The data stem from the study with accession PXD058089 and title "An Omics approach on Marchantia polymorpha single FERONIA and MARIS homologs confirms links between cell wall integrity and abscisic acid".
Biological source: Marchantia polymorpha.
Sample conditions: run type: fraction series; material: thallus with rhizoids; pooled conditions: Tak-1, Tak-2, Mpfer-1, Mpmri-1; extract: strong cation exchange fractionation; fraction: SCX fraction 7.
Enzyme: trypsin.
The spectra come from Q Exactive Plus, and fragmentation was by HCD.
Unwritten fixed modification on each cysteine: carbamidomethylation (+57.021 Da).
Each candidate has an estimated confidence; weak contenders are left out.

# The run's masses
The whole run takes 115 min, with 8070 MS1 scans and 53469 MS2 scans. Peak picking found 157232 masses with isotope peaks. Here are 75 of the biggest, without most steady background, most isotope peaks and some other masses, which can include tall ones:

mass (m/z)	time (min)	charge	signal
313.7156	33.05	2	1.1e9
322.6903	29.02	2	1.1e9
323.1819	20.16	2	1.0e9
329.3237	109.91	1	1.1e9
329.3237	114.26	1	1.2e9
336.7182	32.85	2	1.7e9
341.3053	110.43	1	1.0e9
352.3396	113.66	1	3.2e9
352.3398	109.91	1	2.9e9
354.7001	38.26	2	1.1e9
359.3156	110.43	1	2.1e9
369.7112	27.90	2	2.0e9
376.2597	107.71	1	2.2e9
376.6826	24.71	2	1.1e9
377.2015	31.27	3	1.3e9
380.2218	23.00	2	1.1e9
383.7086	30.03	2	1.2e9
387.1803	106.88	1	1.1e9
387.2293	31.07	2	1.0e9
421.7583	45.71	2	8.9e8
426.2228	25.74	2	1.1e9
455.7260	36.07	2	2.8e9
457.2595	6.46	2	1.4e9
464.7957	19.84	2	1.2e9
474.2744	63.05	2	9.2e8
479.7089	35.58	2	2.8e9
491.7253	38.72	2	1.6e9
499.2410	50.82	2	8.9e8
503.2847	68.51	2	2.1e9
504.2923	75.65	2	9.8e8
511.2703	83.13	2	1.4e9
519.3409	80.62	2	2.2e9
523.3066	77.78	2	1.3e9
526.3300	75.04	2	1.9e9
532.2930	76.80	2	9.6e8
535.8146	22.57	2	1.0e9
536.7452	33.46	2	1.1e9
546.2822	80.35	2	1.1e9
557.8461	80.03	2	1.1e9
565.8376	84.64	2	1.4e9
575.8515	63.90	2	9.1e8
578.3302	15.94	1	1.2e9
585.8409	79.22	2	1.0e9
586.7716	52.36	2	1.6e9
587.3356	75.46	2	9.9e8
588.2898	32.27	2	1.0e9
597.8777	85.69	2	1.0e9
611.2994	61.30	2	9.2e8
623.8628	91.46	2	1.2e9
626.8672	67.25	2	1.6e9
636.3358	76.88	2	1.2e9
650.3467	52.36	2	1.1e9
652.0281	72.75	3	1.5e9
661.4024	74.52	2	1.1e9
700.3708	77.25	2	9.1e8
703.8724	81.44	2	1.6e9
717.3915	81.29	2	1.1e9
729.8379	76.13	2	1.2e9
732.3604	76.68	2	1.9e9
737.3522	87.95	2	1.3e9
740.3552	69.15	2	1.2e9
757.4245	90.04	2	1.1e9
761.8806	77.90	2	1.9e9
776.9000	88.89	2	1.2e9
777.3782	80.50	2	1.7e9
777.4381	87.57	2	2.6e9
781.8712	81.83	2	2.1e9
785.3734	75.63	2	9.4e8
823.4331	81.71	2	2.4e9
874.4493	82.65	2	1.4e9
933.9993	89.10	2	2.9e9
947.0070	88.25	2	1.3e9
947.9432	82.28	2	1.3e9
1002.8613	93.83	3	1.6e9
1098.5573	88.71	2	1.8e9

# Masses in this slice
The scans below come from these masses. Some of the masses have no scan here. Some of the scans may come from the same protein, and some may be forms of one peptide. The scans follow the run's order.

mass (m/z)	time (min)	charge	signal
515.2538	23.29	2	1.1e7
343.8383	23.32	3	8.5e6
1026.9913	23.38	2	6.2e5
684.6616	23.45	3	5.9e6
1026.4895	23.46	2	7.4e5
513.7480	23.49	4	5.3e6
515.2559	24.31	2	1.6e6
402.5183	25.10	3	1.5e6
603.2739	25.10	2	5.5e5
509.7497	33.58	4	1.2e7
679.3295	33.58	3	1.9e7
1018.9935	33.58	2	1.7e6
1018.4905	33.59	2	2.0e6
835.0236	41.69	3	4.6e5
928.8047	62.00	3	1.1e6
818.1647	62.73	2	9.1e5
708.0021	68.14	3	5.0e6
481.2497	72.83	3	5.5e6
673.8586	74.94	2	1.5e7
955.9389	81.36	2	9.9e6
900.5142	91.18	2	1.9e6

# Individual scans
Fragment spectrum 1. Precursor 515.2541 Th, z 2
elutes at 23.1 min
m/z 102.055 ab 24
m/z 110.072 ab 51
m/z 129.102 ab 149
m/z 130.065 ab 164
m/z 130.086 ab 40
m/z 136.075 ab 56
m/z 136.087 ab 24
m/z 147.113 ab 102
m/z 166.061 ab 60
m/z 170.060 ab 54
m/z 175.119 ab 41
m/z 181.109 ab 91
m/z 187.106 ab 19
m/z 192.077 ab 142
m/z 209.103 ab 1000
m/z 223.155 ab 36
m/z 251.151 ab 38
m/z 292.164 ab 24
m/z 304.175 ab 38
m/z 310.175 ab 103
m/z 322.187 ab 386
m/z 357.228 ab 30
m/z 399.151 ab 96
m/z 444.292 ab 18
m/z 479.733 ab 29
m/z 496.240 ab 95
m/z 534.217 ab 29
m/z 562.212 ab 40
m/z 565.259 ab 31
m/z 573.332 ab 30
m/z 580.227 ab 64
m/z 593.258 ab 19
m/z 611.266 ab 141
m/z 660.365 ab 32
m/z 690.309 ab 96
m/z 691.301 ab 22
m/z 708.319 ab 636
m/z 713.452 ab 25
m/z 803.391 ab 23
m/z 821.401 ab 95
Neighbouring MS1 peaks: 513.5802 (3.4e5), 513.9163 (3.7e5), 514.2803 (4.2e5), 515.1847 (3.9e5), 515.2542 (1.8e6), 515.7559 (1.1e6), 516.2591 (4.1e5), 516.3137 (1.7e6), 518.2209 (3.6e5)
Proposed sequence: AHIPN[+0.9840]GEYK - 99%
Source protein: soluble epoxide hydrolase (MARPO_0023s0163, A0A2R6XCX1)
Peak identities: 102.06 [imm. E] | 110.07 [imm. H] | 129.10 [y1-H2O] | 130.09 [y1-NH3] | 136.08 [imm. Y] | 147.11 [y1] | 181.11 [a2] | 209.10 [b2] | 223.16 [int HI-CO] | 251.15 [int HI] | 292.16 [y2-H2O] | 304.18 [b3-H2O] | 310.18 [y2] | 322.19 [b3] | 399.15 [int PN[+0.9840]GE] | 479.73 [y8^2] | 496.24 [y4] | 562.21 [int PN[+0.9840]GEY] | 593.26 [y5-H2O] | 611.27 [y5] | 690.31 [y6-H2O] | 708.32 [y6] | 803.39 [y7-H2O] | 821.40 [y7]

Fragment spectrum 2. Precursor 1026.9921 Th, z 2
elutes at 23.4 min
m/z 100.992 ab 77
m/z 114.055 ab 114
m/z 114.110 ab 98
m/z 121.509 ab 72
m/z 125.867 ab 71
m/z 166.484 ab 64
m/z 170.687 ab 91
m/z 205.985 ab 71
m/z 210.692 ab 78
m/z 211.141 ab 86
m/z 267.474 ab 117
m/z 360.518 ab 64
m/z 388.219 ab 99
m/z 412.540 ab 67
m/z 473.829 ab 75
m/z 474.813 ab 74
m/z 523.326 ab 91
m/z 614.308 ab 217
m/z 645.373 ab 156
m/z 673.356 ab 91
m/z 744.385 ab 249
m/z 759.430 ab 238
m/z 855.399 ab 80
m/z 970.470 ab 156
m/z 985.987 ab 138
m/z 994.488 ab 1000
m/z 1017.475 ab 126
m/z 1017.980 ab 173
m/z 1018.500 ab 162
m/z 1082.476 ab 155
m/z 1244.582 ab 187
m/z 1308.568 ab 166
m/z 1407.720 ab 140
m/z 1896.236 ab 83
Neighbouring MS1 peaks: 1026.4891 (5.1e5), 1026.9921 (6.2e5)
Proposed sequence: KVDTAGTAPEPSHM[+15.9949]PESGPK picked at isotope +1 - 85%
Source protein: Dihydrolipoamide acetyltransferase component of pyruvate dehydrogenase complex (AXG93_3256s1060, A0A176VKM5)
Peak identities: 211.14 [b2-NH3] | 388.22 [y4] | 614.31 [y6] | 673.36 [b7] | 744.39 [b8] | 855.40 [y17^2] | 970.47 [b10] | 994.49 [p-CH4SO^2] | 1017.48 [p-H2O^2] | 1017.98 [p-NH3^2] | 1082.48 [y10] | 1244.58 [y12-CH4SO] | 1308.57 [y12]

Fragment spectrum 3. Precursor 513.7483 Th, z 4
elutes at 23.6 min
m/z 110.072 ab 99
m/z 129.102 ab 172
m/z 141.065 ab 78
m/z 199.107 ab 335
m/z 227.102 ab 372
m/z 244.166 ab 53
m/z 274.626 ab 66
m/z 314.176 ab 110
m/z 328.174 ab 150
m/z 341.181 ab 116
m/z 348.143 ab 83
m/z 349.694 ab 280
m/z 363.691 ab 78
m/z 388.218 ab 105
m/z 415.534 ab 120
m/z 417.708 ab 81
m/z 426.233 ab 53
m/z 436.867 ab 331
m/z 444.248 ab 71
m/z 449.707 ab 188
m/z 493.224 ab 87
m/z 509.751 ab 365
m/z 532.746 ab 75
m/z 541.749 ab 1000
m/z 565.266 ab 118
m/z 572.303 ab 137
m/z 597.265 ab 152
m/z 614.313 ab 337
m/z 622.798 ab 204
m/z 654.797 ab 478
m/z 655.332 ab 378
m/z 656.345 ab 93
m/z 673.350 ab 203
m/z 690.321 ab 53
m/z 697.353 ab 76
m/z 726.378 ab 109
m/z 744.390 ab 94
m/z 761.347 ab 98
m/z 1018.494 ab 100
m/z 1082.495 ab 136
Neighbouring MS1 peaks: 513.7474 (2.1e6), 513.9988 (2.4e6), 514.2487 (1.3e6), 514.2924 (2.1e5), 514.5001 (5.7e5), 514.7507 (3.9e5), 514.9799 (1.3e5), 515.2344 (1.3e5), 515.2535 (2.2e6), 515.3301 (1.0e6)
Proposed sequence: KVDTAGTAPEPSHM[+15.9949]PESGPK - 99%
Source protein: Dihydrolipoamide acetyltransferase component of pyruvate dehydrogenase complex (AXG93_3256s1060, A0A176VKM5)
Peak identities: 110.07 [imm. H] | 129.10 [y1-H2O] | 199.11 [int PE-CO] | 227.10 [int PE] | 244.17 [y2] | 328.17 [b7-H2O^2] | 363.69 [b8-H2O^2] | 388.22 [y4] | 417.71 [y8-CH4SO^2] | 426.23 [b4-H2O] | 436.87 [y12^3] | 444.25 [b4] | 449.71 [y8^2] | 493.22 [y9^2] | 509.75 [y10-CH4SO^2] | 532.75 [y10-H2O^2] | 541.75 [y10^2] | 572.30 [b6] | 597.27 [y11-H2O^2] | 614.31 [y6] | 622.80 [y12-CH4SO^2] | 654.80 [y12^2] | 673.35 [b7] | 690.32 [y13^2] | 697.35 [y7-CH4SO] | 726.38 [b8-H2O] | 744.39 [b8] | 761.35 [y7] | 1018.49 [y10-CH4SO] | 1082.50 [y10]

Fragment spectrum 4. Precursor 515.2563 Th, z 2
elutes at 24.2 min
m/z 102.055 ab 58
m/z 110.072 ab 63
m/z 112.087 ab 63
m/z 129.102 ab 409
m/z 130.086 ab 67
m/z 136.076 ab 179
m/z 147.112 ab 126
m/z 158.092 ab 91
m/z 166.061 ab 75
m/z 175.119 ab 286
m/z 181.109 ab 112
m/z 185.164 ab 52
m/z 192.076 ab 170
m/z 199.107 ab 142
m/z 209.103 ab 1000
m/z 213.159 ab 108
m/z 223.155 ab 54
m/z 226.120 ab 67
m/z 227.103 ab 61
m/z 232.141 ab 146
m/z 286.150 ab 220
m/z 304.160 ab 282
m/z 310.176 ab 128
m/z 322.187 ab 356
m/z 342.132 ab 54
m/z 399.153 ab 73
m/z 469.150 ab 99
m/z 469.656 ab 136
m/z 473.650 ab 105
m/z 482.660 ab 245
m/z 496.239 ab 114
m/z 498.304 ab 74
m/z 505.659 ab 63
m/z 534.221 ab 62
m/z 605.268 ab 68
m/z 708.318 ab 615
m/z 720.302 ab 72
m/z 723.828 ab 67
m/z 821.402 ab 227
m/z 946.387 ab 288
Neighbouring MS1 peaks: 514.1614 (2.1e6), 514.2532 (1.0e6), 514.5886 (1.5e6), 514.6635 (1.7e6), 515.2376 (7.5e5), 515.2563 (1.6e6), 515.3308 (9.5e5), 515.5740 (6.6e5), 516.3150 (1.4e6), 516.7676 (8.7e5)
The same precursor as scan 1. Recurring here: that scan's b2, b3, y1, y2, y4, y6 and y7.
Proposed sequence: AHIPN[+0.9840]GEYK - 85%
Source protein: soluble epoxide hydrolase (MARPO_0023s0163, A0A2R6XCX1)
Peak identities: 102.06 [imm. E] | 110.07 [imm. H] | 129.10 [y1-H2O] | 130.09 [y1-NH3] | 136.08 [imm. Y] | 147.11 [y1] | 181.11 [a2] | 209.10 [b2] | 310.18 [y2] | 322.19 [b3] | 399.15 [int PN[+0.9840]GE] | 496.24 [y4] | 708.32 [y6] | 821.40 [y7]

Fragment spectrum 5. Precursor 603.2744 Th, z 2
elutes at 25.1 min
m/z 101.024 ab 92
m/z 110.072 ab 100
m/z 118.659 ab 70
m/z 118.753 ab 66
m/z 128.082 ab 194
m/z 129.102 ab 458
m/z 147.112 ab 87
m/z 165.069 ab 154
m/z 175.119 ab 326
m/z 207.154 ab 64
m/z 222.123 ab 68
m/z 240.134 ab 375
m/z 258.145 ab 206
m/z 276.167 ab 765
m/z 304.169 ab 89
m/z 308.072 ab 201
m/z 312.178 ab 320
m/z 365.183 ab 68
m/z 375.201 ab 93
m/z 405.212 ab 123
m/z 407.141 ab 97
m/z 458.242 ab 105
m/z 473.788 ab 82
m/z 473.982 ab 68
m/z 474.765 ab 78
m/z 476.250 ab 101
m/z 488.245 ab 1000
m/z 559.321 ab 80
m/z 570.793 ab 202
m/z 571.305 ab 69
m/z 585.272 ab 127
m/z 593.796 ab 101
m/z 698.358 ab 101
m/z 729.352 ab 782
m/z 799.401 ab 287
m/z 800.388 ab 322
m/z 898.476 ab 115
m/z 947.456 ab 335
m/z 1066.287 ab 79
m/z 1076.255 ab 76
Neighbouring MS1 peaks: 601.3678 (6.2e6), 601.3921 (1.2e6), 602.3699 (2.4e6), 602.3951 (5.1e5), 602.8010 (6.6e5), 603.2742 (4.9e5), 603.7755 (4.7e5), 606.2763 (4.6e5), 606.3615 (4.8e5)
Proposed sequence: M[+15.9949]CVTLSADHR - 99%
Source protein: Dihydrolipoamide acetyltransferase component of pyruvate dehydrogenase complex (AXG93_3256s1060, A0A176VKM5)
Peak identities: 110.07 [imm. H] | 175.12 [y1] | 308.07 [b2] | 312.18 [y2] | 407.14 [b3] | 585.27 [y5] | 698.36 [y6] | 799.40 [y7] | 898.48 [y8]
Probably co-isolated: EKFAPASPSDR (2+, m/z 602.80): 258.15 [b2] | 405.21 [b3] | 476.25 [b4] | 729.35 [y7] | 800.39 [y8] | 947.46 [y9]

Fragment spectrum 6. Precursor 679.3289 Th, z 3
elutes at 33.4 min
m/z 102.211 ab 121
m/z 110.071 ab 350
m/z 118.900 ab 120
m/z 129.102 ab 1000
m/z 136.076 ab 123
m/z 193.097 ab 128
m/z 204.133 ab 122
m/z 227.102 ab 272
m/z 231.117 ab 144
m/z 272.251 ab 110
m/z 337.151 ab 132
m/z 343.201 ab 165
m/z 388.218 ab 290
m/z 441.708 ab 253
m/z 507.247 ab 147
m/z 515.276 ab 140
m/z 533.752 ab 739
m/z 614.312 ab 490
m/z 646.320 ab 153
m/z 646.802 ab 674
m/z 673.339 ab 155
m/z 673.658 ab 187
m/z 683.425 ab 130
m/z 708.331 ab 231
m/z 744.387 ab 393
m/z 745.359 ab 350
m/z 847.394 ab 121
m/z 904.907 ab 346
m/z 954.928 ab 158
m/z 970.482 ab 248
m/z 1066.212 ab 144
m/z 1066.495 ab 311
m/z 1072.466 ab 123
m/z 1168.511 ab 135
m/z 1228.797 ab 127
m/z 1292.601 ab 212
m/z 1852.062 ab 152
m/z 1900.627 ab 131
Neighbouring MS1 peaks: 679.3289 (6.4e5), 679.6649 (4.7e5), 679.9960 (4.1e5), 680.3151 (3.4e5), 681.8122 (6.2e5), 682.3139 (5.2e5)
Relative to scan 3, the neutral mass is about 16.00 Da lighter. Recurring here: scan 3's b7, b8, y4 and y6. Moved by the same mass, divided by the ion's charge: that scan's y7 to 745.36, y8^2 to 441.71, y10 to 1066.50, y10^2 to 533.75, y12^2 to 646.80.
Proposed sequence: KVDTAGTAPEPSHMPESGPK - 99%
Source protein: Dihydrolipoamide acetyltransferase component of pyruvate dehydrogenase complex (AXG93_3256s1060, A0A176VKM5)
Peak identities: 110.07 [imm. H] | 129.10 [y1-H2O] | 227.10 [int PE] | 343.20 [b3] | 388.22 [y4] | 441.71 [y8^2] | 515.28 [b5] | 533.75 [y10^2] | 614.31 [y6] | 646.32 [b13^2] | 646.80 [y12^2] | 673.34 [b7] | 673.66 [p-NH3^3] | 744.39 [b8] | 745.36 [y7] | 847.39 [y17^2] | 904.91 [y18^2] | 970.48 [b10] | 1066.50 [y10] | 1292.60 [y12]

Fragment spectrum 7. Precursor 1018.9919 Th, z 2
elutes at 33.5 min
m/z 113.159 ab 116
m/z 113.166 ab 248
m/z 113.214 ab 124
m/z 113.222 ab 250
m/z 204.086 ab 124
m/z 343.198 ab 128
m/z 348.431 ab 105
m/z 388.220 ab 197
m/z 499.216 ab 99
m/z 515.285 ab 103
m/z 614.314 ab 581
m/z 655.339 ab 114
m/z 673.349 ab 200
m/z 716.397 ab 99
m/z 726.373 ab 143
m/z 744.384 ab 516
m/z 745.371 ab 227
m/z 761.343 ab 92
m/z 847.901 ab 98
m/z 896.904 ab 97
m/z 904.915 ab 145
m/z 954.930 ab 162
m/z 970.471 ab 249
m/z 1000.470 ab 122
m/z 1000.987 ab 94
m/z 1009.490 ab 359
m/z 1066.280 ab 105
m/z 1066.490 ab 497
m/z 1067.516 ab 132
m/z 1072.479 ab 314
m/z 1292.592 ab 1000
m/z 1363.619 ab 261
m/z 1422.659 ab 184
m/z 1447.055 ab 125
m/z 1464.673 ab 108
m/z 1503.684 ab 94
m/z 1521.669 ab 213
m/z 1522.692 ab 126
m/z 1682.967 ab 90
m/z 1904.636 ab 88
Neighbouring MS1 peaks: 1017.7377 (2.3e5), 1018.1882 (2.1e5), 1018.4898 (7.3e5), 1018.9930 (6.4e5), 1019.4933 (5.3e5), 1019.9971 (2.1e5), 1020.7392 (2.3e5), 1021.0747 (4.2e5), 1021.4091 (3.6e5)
Proposed sequence: KVDTAGTAPEPSHMPESGPK picked at isotope +1 - 99%
Source protein: Dihydrolipoamide acetyltransferase component of pyruvate dehydrogenase complex (AXG93_3256s1060, A0A176VKM5)
Peak identities: 343.20 [b3] | 388.22 [y4] | 515.29 [b5] | 614.31 [y6] | 655.34 [b7-H2O] | 673.35 [b7] | 726.37 [b8-H2O] | 744.38 [b8] | 761.34 [y15^2] | 896.90 [b18^2] | 904.92 [y18^2] | 970.47 [b10] | 1009.49 [p-H2O^2] | 1066.49 [y10] | 1067.52 [b11] | 1292.59 [y12] | 1363.62 [y13] | 1422.66 [b14] | 1464.67 [y14] | 1503.68 [y15-H2O] | 1521.67 [y15]

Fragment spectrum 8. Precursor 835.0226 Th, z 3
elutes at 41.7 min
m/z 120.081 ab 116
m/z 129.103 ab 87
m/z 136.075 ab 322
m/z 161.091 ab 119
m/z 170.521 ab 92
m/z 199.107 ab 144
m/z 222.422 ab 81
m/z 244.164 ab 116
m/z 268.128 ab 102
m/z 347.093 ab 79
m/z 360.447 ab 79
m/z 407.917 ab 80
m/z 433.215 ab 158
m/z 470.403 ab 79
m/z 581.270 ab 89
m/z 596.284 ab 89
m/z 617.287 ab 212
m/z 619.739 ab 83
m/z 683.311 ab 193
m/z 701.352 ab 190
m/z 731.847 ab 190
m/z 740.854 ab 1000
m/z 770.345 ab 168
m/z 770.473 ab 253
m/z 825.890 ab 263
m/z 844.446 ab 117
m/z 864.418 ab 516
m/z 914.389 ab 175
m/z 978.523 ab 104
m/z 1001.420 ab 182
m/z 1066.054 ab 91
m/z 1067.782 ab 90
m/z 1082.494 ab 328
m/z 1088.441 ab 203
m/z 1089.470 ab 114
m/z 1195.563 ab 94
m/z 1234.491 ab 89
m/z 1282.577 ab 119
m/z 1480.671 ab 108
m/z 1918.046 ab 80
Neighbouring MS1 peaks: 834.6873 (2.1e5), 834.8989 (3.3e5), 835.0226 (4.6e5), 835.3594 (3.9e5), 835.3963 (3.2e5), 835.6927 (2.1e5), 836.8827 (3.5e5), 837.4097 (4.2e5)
Proposed sequence: unidentified

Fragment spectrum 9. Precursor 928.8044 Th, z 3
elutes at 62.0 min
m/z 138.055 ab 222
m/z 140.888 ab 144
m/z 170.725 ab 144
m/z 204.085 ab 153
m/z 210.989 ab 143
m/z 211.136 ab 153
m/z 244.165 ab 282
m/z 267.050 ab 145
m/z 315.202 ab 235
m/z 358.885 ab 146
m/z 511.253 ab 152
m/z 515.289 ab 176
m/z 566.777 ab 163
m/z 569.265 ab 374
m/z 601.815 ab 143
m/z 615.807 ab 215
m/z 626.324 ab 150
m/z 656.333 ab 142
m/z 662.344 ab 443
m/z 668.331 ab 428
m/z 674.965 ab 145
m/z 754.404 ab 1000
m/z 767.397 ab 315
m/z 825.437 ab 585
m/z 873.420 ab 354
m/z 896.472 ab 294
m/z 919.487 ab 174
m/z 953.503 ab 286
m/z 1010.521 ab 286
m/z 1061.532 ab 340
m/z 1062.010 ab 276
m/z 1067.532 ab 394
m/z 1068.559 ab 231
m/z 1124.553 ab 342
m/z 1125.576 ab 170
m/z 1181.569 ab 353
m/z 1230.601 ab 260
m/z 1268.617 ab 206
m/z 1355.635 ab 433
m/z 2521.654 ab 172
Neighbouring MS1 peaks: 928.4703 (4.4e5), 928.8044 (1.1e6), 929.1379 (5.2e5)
Proposed sequence: EKFASVPSGGGGGVVVSSGGGGGAAPAAAEAPK picked at isotope +1 - 90%
Source protein: Uncharacterized protein (AXG93_1330s1040, A0A176VV37)
Peak identities: 244.17 [y2] | 315.20 [y3] | 515.29 [y5] | 615.81 [b14^2] | 656.33 [b15-H2O^2] | 662.34 [b6] | 754.40 [y8] | 825.44 [y9] | 896.47 [y10] | 953.50 [y11] | 1010.52 [y12] | 1061.53 [y27^2] | 1067.53 [y13] | 1124.55 [y14] | 1181.57 [y15] | 1230.60 [b14] | 1268.62 [y16] | 1355.64 [y17]

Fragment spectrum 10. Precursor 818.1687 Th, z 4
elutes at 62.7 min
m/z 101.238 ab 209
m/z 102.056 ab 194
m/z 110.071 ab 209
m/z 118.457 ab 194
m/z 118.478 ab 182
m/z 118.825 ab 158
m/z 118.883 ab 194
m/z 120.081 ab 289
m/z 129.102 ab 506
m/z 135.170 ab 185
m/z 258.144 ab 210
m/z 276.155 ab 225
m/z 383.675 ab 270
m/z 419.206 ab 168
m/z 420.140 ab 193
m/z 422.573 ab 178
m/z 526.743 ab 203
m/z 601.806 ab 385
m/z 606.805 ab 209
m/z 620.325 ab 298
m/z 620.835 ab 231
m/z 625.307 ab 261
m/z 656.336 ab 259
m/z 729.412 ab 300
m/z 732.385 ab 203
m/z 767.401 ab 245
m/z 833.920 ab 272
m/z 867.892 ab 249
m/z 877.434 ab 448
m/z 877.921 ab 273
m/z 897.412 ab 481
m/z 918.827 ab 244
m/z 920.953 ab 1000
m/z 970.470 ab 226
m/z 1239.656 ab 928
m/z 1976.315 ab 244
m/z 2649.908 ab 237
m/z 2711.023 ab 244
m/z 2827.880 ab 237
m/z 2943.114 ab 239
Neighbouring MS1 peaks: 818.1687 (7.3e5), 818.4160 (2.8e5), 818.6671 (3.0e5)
Proposed sequence: EKFASVPSGGGGGVVVSSGGGGGAAPAAAEAPKVEEK picked at isotope +1 - 90%
Source protein: Uncharacterized protein (AXG93_1330s1040, A0A176VV37)
Peak identities: 102.06 [a1] | 120.08 [imm. F] | 129.10 [y1-H2O] | 258.14 [b2] | 276.16 [y2] | 606.81 [b14-H2O^2] | 620.33 [y12^2] | 656.34 [b15-H2O^2] | 729.41 [y6] | 732.39 [y25^3] | 833.92 [y19^2] | 877.43 [y20^2] | 920.95 [y21^2] | 1239.66 [y12]

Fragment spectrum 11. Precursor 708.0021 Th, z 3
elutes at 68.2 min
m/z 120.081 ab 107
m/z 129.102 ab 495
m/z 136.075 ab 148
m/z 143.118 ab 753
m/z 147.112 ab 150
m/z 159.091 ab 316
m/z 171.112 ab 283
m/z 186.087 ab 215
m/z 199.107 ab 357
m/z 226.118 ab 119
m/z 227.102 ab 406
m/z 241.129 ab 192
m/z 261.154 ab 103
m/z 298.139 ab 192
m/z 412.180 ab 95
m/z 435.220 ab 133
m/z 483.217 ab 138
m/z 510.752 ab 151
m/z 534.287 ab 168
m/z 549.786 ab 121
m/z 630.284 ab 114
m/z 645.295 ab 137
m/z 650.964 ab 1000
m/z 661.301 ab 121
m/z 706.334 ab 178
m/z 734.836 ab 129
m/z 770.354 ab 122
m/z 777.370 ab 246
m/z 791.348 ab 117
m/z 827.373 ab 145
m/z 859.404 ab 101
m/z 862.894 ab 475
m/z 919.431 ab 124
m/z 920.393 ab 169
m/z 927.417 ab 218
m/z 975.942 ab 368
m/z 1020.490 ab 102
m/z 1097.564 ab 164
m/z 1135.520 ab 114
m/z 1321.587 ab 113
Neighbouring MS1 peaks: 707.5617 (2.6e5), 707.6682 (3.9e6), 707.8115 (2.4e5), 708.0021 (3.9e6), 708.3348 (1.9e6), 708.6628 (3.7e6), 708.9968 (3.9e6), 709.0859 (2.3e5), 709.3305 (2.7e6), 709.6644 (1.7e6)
Proposed sequence: AVPEANAFWDDKAGDVSSNK picked at isotope +1 - 99%
Source protein: Dihydrolipoamide acetyltransferase component of pyruvate dehydrogenase complex (AXG93_3256s1060, A0A176VKM5)
Peak identities: 120.08 [imm. F] | 129.10 [y1-H2O] | 143.12 [a2] | 147.11 [y1] | 159.09 [imm. W] | 171.11 [b2] | 186.09 [int AN] | 199.11 [int PE-CO] | 227.10 [int PE] | 261.15 [y2] | 298.14 [int PEA] | 412.18 [int PEAN] | 435.22 [y4] | 483.22 [int PEANA] | 510.75 [y10^2] | 534.29 [y5] | 630.28 [int PEANAF] | 650.96 [y18^3] | 661.30 [y12^2] | 706.33 [y7] | 734.84 [y13^2] | 770.35 [y14^2] | 777.37 [y8] | 827.37 [y15^2] | 862.89 [y16^2] | 927.42 [y17^2] | 975.94 [y18^2] | 1020.49 [y10] | 1135.52 [y11] | 1321.59 [y12]

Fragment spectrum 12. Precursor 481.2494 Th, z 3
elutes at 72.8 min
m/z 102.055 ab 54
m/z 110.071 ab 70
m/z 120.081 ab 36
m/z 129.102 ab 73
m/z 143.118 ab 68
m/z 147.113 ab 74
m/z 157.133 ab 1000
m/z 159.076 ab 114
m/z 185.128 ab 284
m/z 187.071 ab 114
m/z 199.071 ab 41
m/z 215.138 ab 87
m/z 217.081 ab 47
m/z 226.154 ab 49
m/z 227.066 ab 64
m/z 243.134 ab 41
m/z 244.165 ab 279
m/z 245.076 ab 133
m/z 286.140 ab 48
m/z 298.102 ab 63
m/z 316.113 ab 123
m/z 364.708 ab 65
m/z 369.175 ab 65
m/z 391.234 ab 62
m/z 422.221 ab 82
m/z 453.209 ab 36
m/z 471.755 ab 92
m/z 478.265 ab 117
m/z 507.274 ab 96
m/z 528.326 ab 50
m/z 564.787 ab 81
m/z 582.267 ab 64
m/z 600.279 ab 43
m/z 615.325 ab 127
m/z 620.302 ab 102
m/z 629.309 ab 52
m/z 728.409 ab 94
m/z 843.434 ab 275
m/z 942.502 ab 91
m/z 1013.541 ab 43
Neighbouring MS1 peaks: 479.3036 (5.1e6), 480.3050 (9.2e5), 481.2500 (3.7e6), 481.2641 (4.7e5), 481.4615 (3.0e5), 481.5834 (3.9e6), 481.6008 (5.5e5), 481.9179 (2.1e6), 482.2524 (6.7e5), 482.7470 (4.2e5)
Proposed sequence: ALEDAVDLHSFPK - 99%
Source protein: Uncharacterized protein (AXG93_1160s1160, A0A176VLI4)
Peak identities: 102.06 [imm. E] | 110.07 [imm. H] | 120.08 [imm. F] | 129.10 [y1-H2O] | 147.11 [y1] | 157.13 [a2] | 159.08 [int DA-CO] | 185.13 [b2] | 187.07 [int DA] | 215.14 [int LE-CO] | 217.08 [int ED-CO] | 226.15 [y2-H2O] | 227.07 [int ED-H2O] | 243.13 [int LE] | 244.17 [y2] | 245.08 [int ED] | 286.14 [int DAV] | 298.10 [int EDA-H2O] | 316.11 [int EDA] | 364.71 [y6^2] | 391.23 [y3] | 422.22 [y7^2] | 453.21 [int DLHS] | 471.76 [y8^2] | 478.27 [y4] | 507.27 [y9^2] | 564.79 [y10^2] | 615.33 [y5] | 620.30 [y11-H2O^2] | 629.31 [y11^2] | 728.41 [y6] | 843.43 [y7] | 942.50 [y8] | 1013.54 [y9]

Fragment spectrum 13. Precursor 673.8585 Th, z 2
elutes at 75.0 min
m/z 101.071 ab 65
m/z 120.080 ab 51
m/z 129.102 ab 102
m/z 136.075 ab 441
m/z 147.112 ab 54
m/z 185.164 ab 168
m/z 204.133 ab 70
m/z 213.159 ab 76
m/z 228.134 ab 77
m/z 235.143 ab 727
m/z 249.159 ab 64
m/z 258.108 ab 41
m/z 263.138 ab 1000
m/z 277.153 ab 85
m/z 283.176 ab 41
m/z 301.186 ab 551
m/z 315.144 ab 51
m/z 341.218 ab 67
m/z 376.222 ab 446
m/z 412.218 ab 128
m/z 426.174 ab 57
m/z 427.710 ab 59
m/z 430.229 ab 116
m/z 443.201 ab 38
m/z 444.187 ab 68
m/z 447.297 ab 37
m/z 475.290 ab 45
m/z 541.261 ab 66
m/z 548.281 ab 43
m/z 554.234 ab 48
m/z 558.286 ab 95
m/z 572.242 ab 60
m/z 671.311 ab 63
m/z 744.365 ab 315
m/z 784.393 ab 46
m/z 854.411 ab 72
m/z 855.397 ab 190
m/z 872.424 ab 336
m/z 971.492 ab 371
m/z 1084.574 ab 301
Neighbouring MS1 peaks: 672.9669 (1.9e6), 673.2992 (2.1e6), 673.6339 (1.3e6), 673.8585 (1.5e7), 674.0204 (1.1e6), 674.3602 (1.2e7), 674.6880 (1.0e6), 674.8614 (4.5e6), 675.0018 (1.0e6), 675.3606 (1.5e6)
Proposed sequence: VYLVQWQEPGK - 99%
Source protein: soluble epoxide hydrolase (MARPO_0023s0163, A0A2R6XCX1)
Peak identities: 101.07 [imm. Q] | 129.10 [y1-H2O] | 136.08 [imm. Y] | 147.11 [y1] | 185.16 [int LV-CO] | 204.13 [y2] | 213.16 [int LV] | 228.13 [int VQ] | 235.14 [a2] | 249.16 [int YL-CO] | 258.11 [int QE] | 263.14 [b2] | 277.15 [int YL] | 283.18 [y3-H2O] | 301.19 [y3] | 315.14 [int QW] | 341.22 [int LVQ] | 376.22 [b3] | 412.22 [y4-H2O] | 426.17 [int WQE-H2O] | 427.71 [y7-H2O^2] | 430.23 [y4] | 443.20 [int QWQ] | 444.19 [int WQE] | 447.30 [a4] | 475.29 [b4] | 541.26 [y5-NH3] | 558.29 [y5] | 572.24 [int QWQE] | 744.37 [y6] | 854.41 [y7-H2O] | 855.40 [y7-NH3] | 872.42 [y7] | 971.49 [y8] | 1084.57 [y9]

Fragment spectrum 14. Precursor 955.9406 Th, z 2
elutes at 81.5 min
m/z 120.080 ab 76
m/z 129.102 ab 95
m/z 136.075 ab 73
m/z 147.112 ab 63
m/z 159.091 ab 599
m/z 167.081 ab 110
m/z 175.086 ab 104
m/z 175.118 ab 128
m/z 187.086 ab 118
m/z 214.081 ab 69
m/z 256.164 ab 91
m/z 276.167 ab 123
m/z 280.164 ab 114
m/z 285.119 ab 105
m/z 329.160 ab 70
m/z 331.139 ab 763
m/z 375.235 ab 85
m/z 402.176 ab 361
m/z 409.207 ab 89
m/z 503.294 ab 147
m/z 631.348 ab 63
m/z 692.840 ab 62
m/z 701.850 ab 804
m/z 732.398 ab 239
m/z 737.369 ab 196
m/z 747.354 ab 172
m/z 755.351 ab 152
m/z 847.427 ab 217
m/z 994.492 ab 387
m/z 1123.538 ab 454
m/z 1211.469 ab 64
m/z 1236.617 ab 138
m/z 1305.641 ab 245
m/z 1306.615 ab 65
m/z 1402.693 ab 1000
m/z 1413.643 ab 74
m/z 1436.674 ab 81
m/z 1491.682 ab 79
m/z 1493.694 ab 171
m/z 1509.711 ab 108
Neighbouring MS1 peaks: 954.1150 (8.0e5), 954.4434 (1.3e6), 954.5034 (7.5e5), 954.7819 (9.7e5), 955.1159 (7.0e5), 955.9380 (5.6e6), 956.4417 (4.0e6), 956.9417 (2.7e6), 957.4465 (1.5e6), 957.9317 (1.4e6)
Proposed sequence: GGASGSSAIERDSM[+15.9949]AEGRR picked at isotope +1 - 25%; else AALLAQMANDEDEFESR picked at isotope +1 - 20%
Peak identities under the best match: 175.12 [y1] | 747.35 [y13^2] | 1493.69 [y13]

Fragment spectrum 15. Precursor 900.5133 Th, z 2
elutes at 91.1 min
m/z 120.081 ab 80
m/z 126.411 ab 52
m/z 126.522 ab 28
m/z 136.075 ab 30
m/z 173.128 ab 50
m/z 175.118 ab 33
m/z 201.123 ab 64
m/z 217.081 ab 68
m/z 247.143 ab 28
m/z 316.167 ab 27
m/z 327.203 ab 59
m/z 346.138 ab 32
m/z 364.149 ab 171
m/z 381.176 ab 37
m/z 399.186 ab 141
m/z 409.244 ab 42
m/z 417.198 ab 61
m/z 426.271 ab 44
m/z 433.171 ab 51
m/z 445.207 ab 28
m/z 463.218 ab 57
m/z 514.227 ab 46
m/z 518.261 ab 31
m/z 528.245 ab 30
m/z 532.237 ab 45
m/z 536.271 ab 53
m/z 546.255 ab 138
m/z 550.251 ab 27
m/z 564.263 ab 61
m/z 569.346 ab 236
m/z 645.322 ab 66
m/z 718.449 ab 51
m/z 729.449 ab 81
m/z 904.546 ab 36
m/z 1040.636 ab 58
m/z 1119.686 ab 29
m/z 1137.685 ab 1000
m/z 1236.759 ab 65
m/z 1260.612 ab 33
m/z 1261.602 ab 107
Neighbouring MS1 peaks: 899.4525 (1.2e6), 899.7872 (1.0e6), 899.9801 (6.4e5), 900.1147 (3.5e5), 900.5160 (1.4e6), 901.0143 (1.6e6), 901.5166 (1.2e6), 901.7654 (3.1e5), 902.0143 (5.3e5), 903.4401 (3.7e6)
Proposed sequence: SISEFVPPTLPIVSVSK - 90%
Source protein: Glycerol-3-phosphate dehydrogenase [NAD(+)] (AXG93_1877s1070, A0A176VRQ6)
Peak identities: 120.08 [imm. F] | 173.13 [a2] | 201.12 [b2] | 217.08 [int SE] | 247.14 [int FV] | 346.14 [int SEF-H2O] | 364.15 [int SEF] | 399.19 [b4-H2O] | 409.24 [int PPTL] | 417.20 [b4] | 463.22 [int SEFV] | 536.27 [a5] | 546.26 [b5-H2O] | 564.26 [b5] | 569.35 [y11^2] | 645.32 [b6-H2O] | 729.45 [y7] | 1040.64 [y10] | 1119.69 [y11-H2O] | 1137.69 [y11] | 1236.76 [y12]

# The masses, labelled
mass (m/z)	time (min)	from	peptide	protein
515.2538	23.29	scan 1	AHIPN[+0.9840]GEYK	soluble epoxide hydrolase (A0A2R6XCX1)
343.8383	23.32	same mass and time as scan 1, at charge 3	AHIPN[+0.9840]GEYK	soluble epoxide hydrolase (A0A2R6XCX1)
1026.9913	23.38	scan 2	KVDTAGTAPEPSHM[+15.9949]PESGPK picked at isotope +1	Dihydrolipoamide acetyltransferase component of pyruvate dehydrogenase complex (A0A176VKM5)
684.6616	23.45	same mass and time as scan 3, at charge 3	KVDTAGTAPEPSHM[+15.9949]PESGPK	Dihydrolipoamide acetyltransferase component of pyruvate dehydrogenase complex (A0A176VKM5)
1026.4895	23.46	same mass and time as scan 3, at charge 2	KVDTAGTAPEPSHM[+15.9949]PESGPK	Dihydrolipoamide acetyltransferase component of pyruvate dehydrogenase complex (A0A176VKM5)
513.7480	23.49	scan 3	KVDTAGTAPEPSHM[+15.9949]PESGPK	Dihydrolipoamide acetyltransferase component of pyruvate dehydrogenase complex (A0A176VKM5)
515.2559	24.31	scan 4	AHIPN[+0.9840]GEYK	soluble epoxide hydrolase (A0A2R6XCX1)
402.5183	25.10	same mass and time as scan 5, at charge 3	M[+15.9949]CVTLSADHR	Dihydrolipoamide acetyltransferase component of pyruvate dehydrogenase complex (A0A176VKM5)
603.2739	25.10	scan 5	M[+15.9949]CVTLSADHR	Dihydrolipoamide acetyltransferase component of pyruvate dehydrogenase complex (A0A176VKM5)
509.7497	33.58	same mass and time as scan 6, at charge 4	KVDTAGTAPEPSHMPESGPK	Dihydrolipoamide acetyltransferase component of pyruvate dehydrogenase complex (A0A176VKM5)
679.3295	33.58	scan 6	KVDTAGTAPEPSHMPESGPK	Dihydrolipoamide acetyltransferase component of pyruvate dehydrogenase complex (A0A176VKM5)
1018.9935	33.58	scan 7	KVDTAGTAPEPSHMPESGPK picked at isotope +1	Dihydrolipoamide acetyltransferase component of pyruvate dehydrogenase complex (A0A176VKM5)
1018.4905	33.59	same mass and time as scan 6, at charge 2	KVDTAGTAPEPSHMPESGPK	Dihydrolipoamide acetyltransferase component of pyruvate dehydrogenase complex (A0A176VKM5)
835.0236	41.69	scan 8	unknown	-
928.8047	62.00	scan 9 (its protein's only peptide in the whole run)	EKFASVPSGGGGGVVVSSGGGGGAAPAAAEAPK picked at isotope +1	Uncharacterized protein (A0A176VV37) (rests on one peptide)
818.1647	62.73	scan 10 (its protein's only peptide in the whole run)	EKFASVPSGGGGGVVVSSGGGGGAAPAAAEAPKVEEK picked at isotope +1	Uncharacterized protein (A0A176VV37) (rests on one peptide)
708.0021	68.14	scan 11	AVPEANAFWDDKAGDVSSNK picked at isotope +1	Dihydrolipoamide acetyltransferase component of pyruvate dehydrogenase complex (A0A176VKM5)
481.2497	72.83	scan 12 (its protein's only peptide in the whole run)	ALEDAVDLHSFPK	Uncharacterized protein (A0A176VLI4) (rests on one peptide)
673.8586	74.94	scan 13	VYLVQWQEPGK	soluble epoxide hydrolase (A0A2R6XCX1)
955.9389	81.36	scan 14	GGASGSSAIERDSM[+15.9949]AEGRR picked at isotope +1 (only a guess)	-
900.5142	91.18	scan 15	SISEFVPPTLPIVSVSK	Glycerol-3-phosphate dehydrogenase [NAD(+)] (A0A176VRQ6)

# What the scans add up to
- Scans 1, 4 and 13: 2 peptides of soluble epoxide hydrolase (MARPO_0023s0163, A0A2R6XCX1). These scans cover residues 151-161 and 279-287 of its 315 residues.
- Scans 2, 3, 5, 6, 7 and 11: 3 peptides of Dihydrolipoamide acetyltransferase component of pyruvate dehydrogenase complex (AXG93_3256s1060, A0A176VKM5). These scans cover residues 815-834, 975-994 and 1150-1159 of its 1185 residues.
- Scans 9 and 10: 2 peptides of Uncharacterized protein (AXG93_1330s1040, A0A176VV37). These scans cover residues 60-96 of its 113 residues.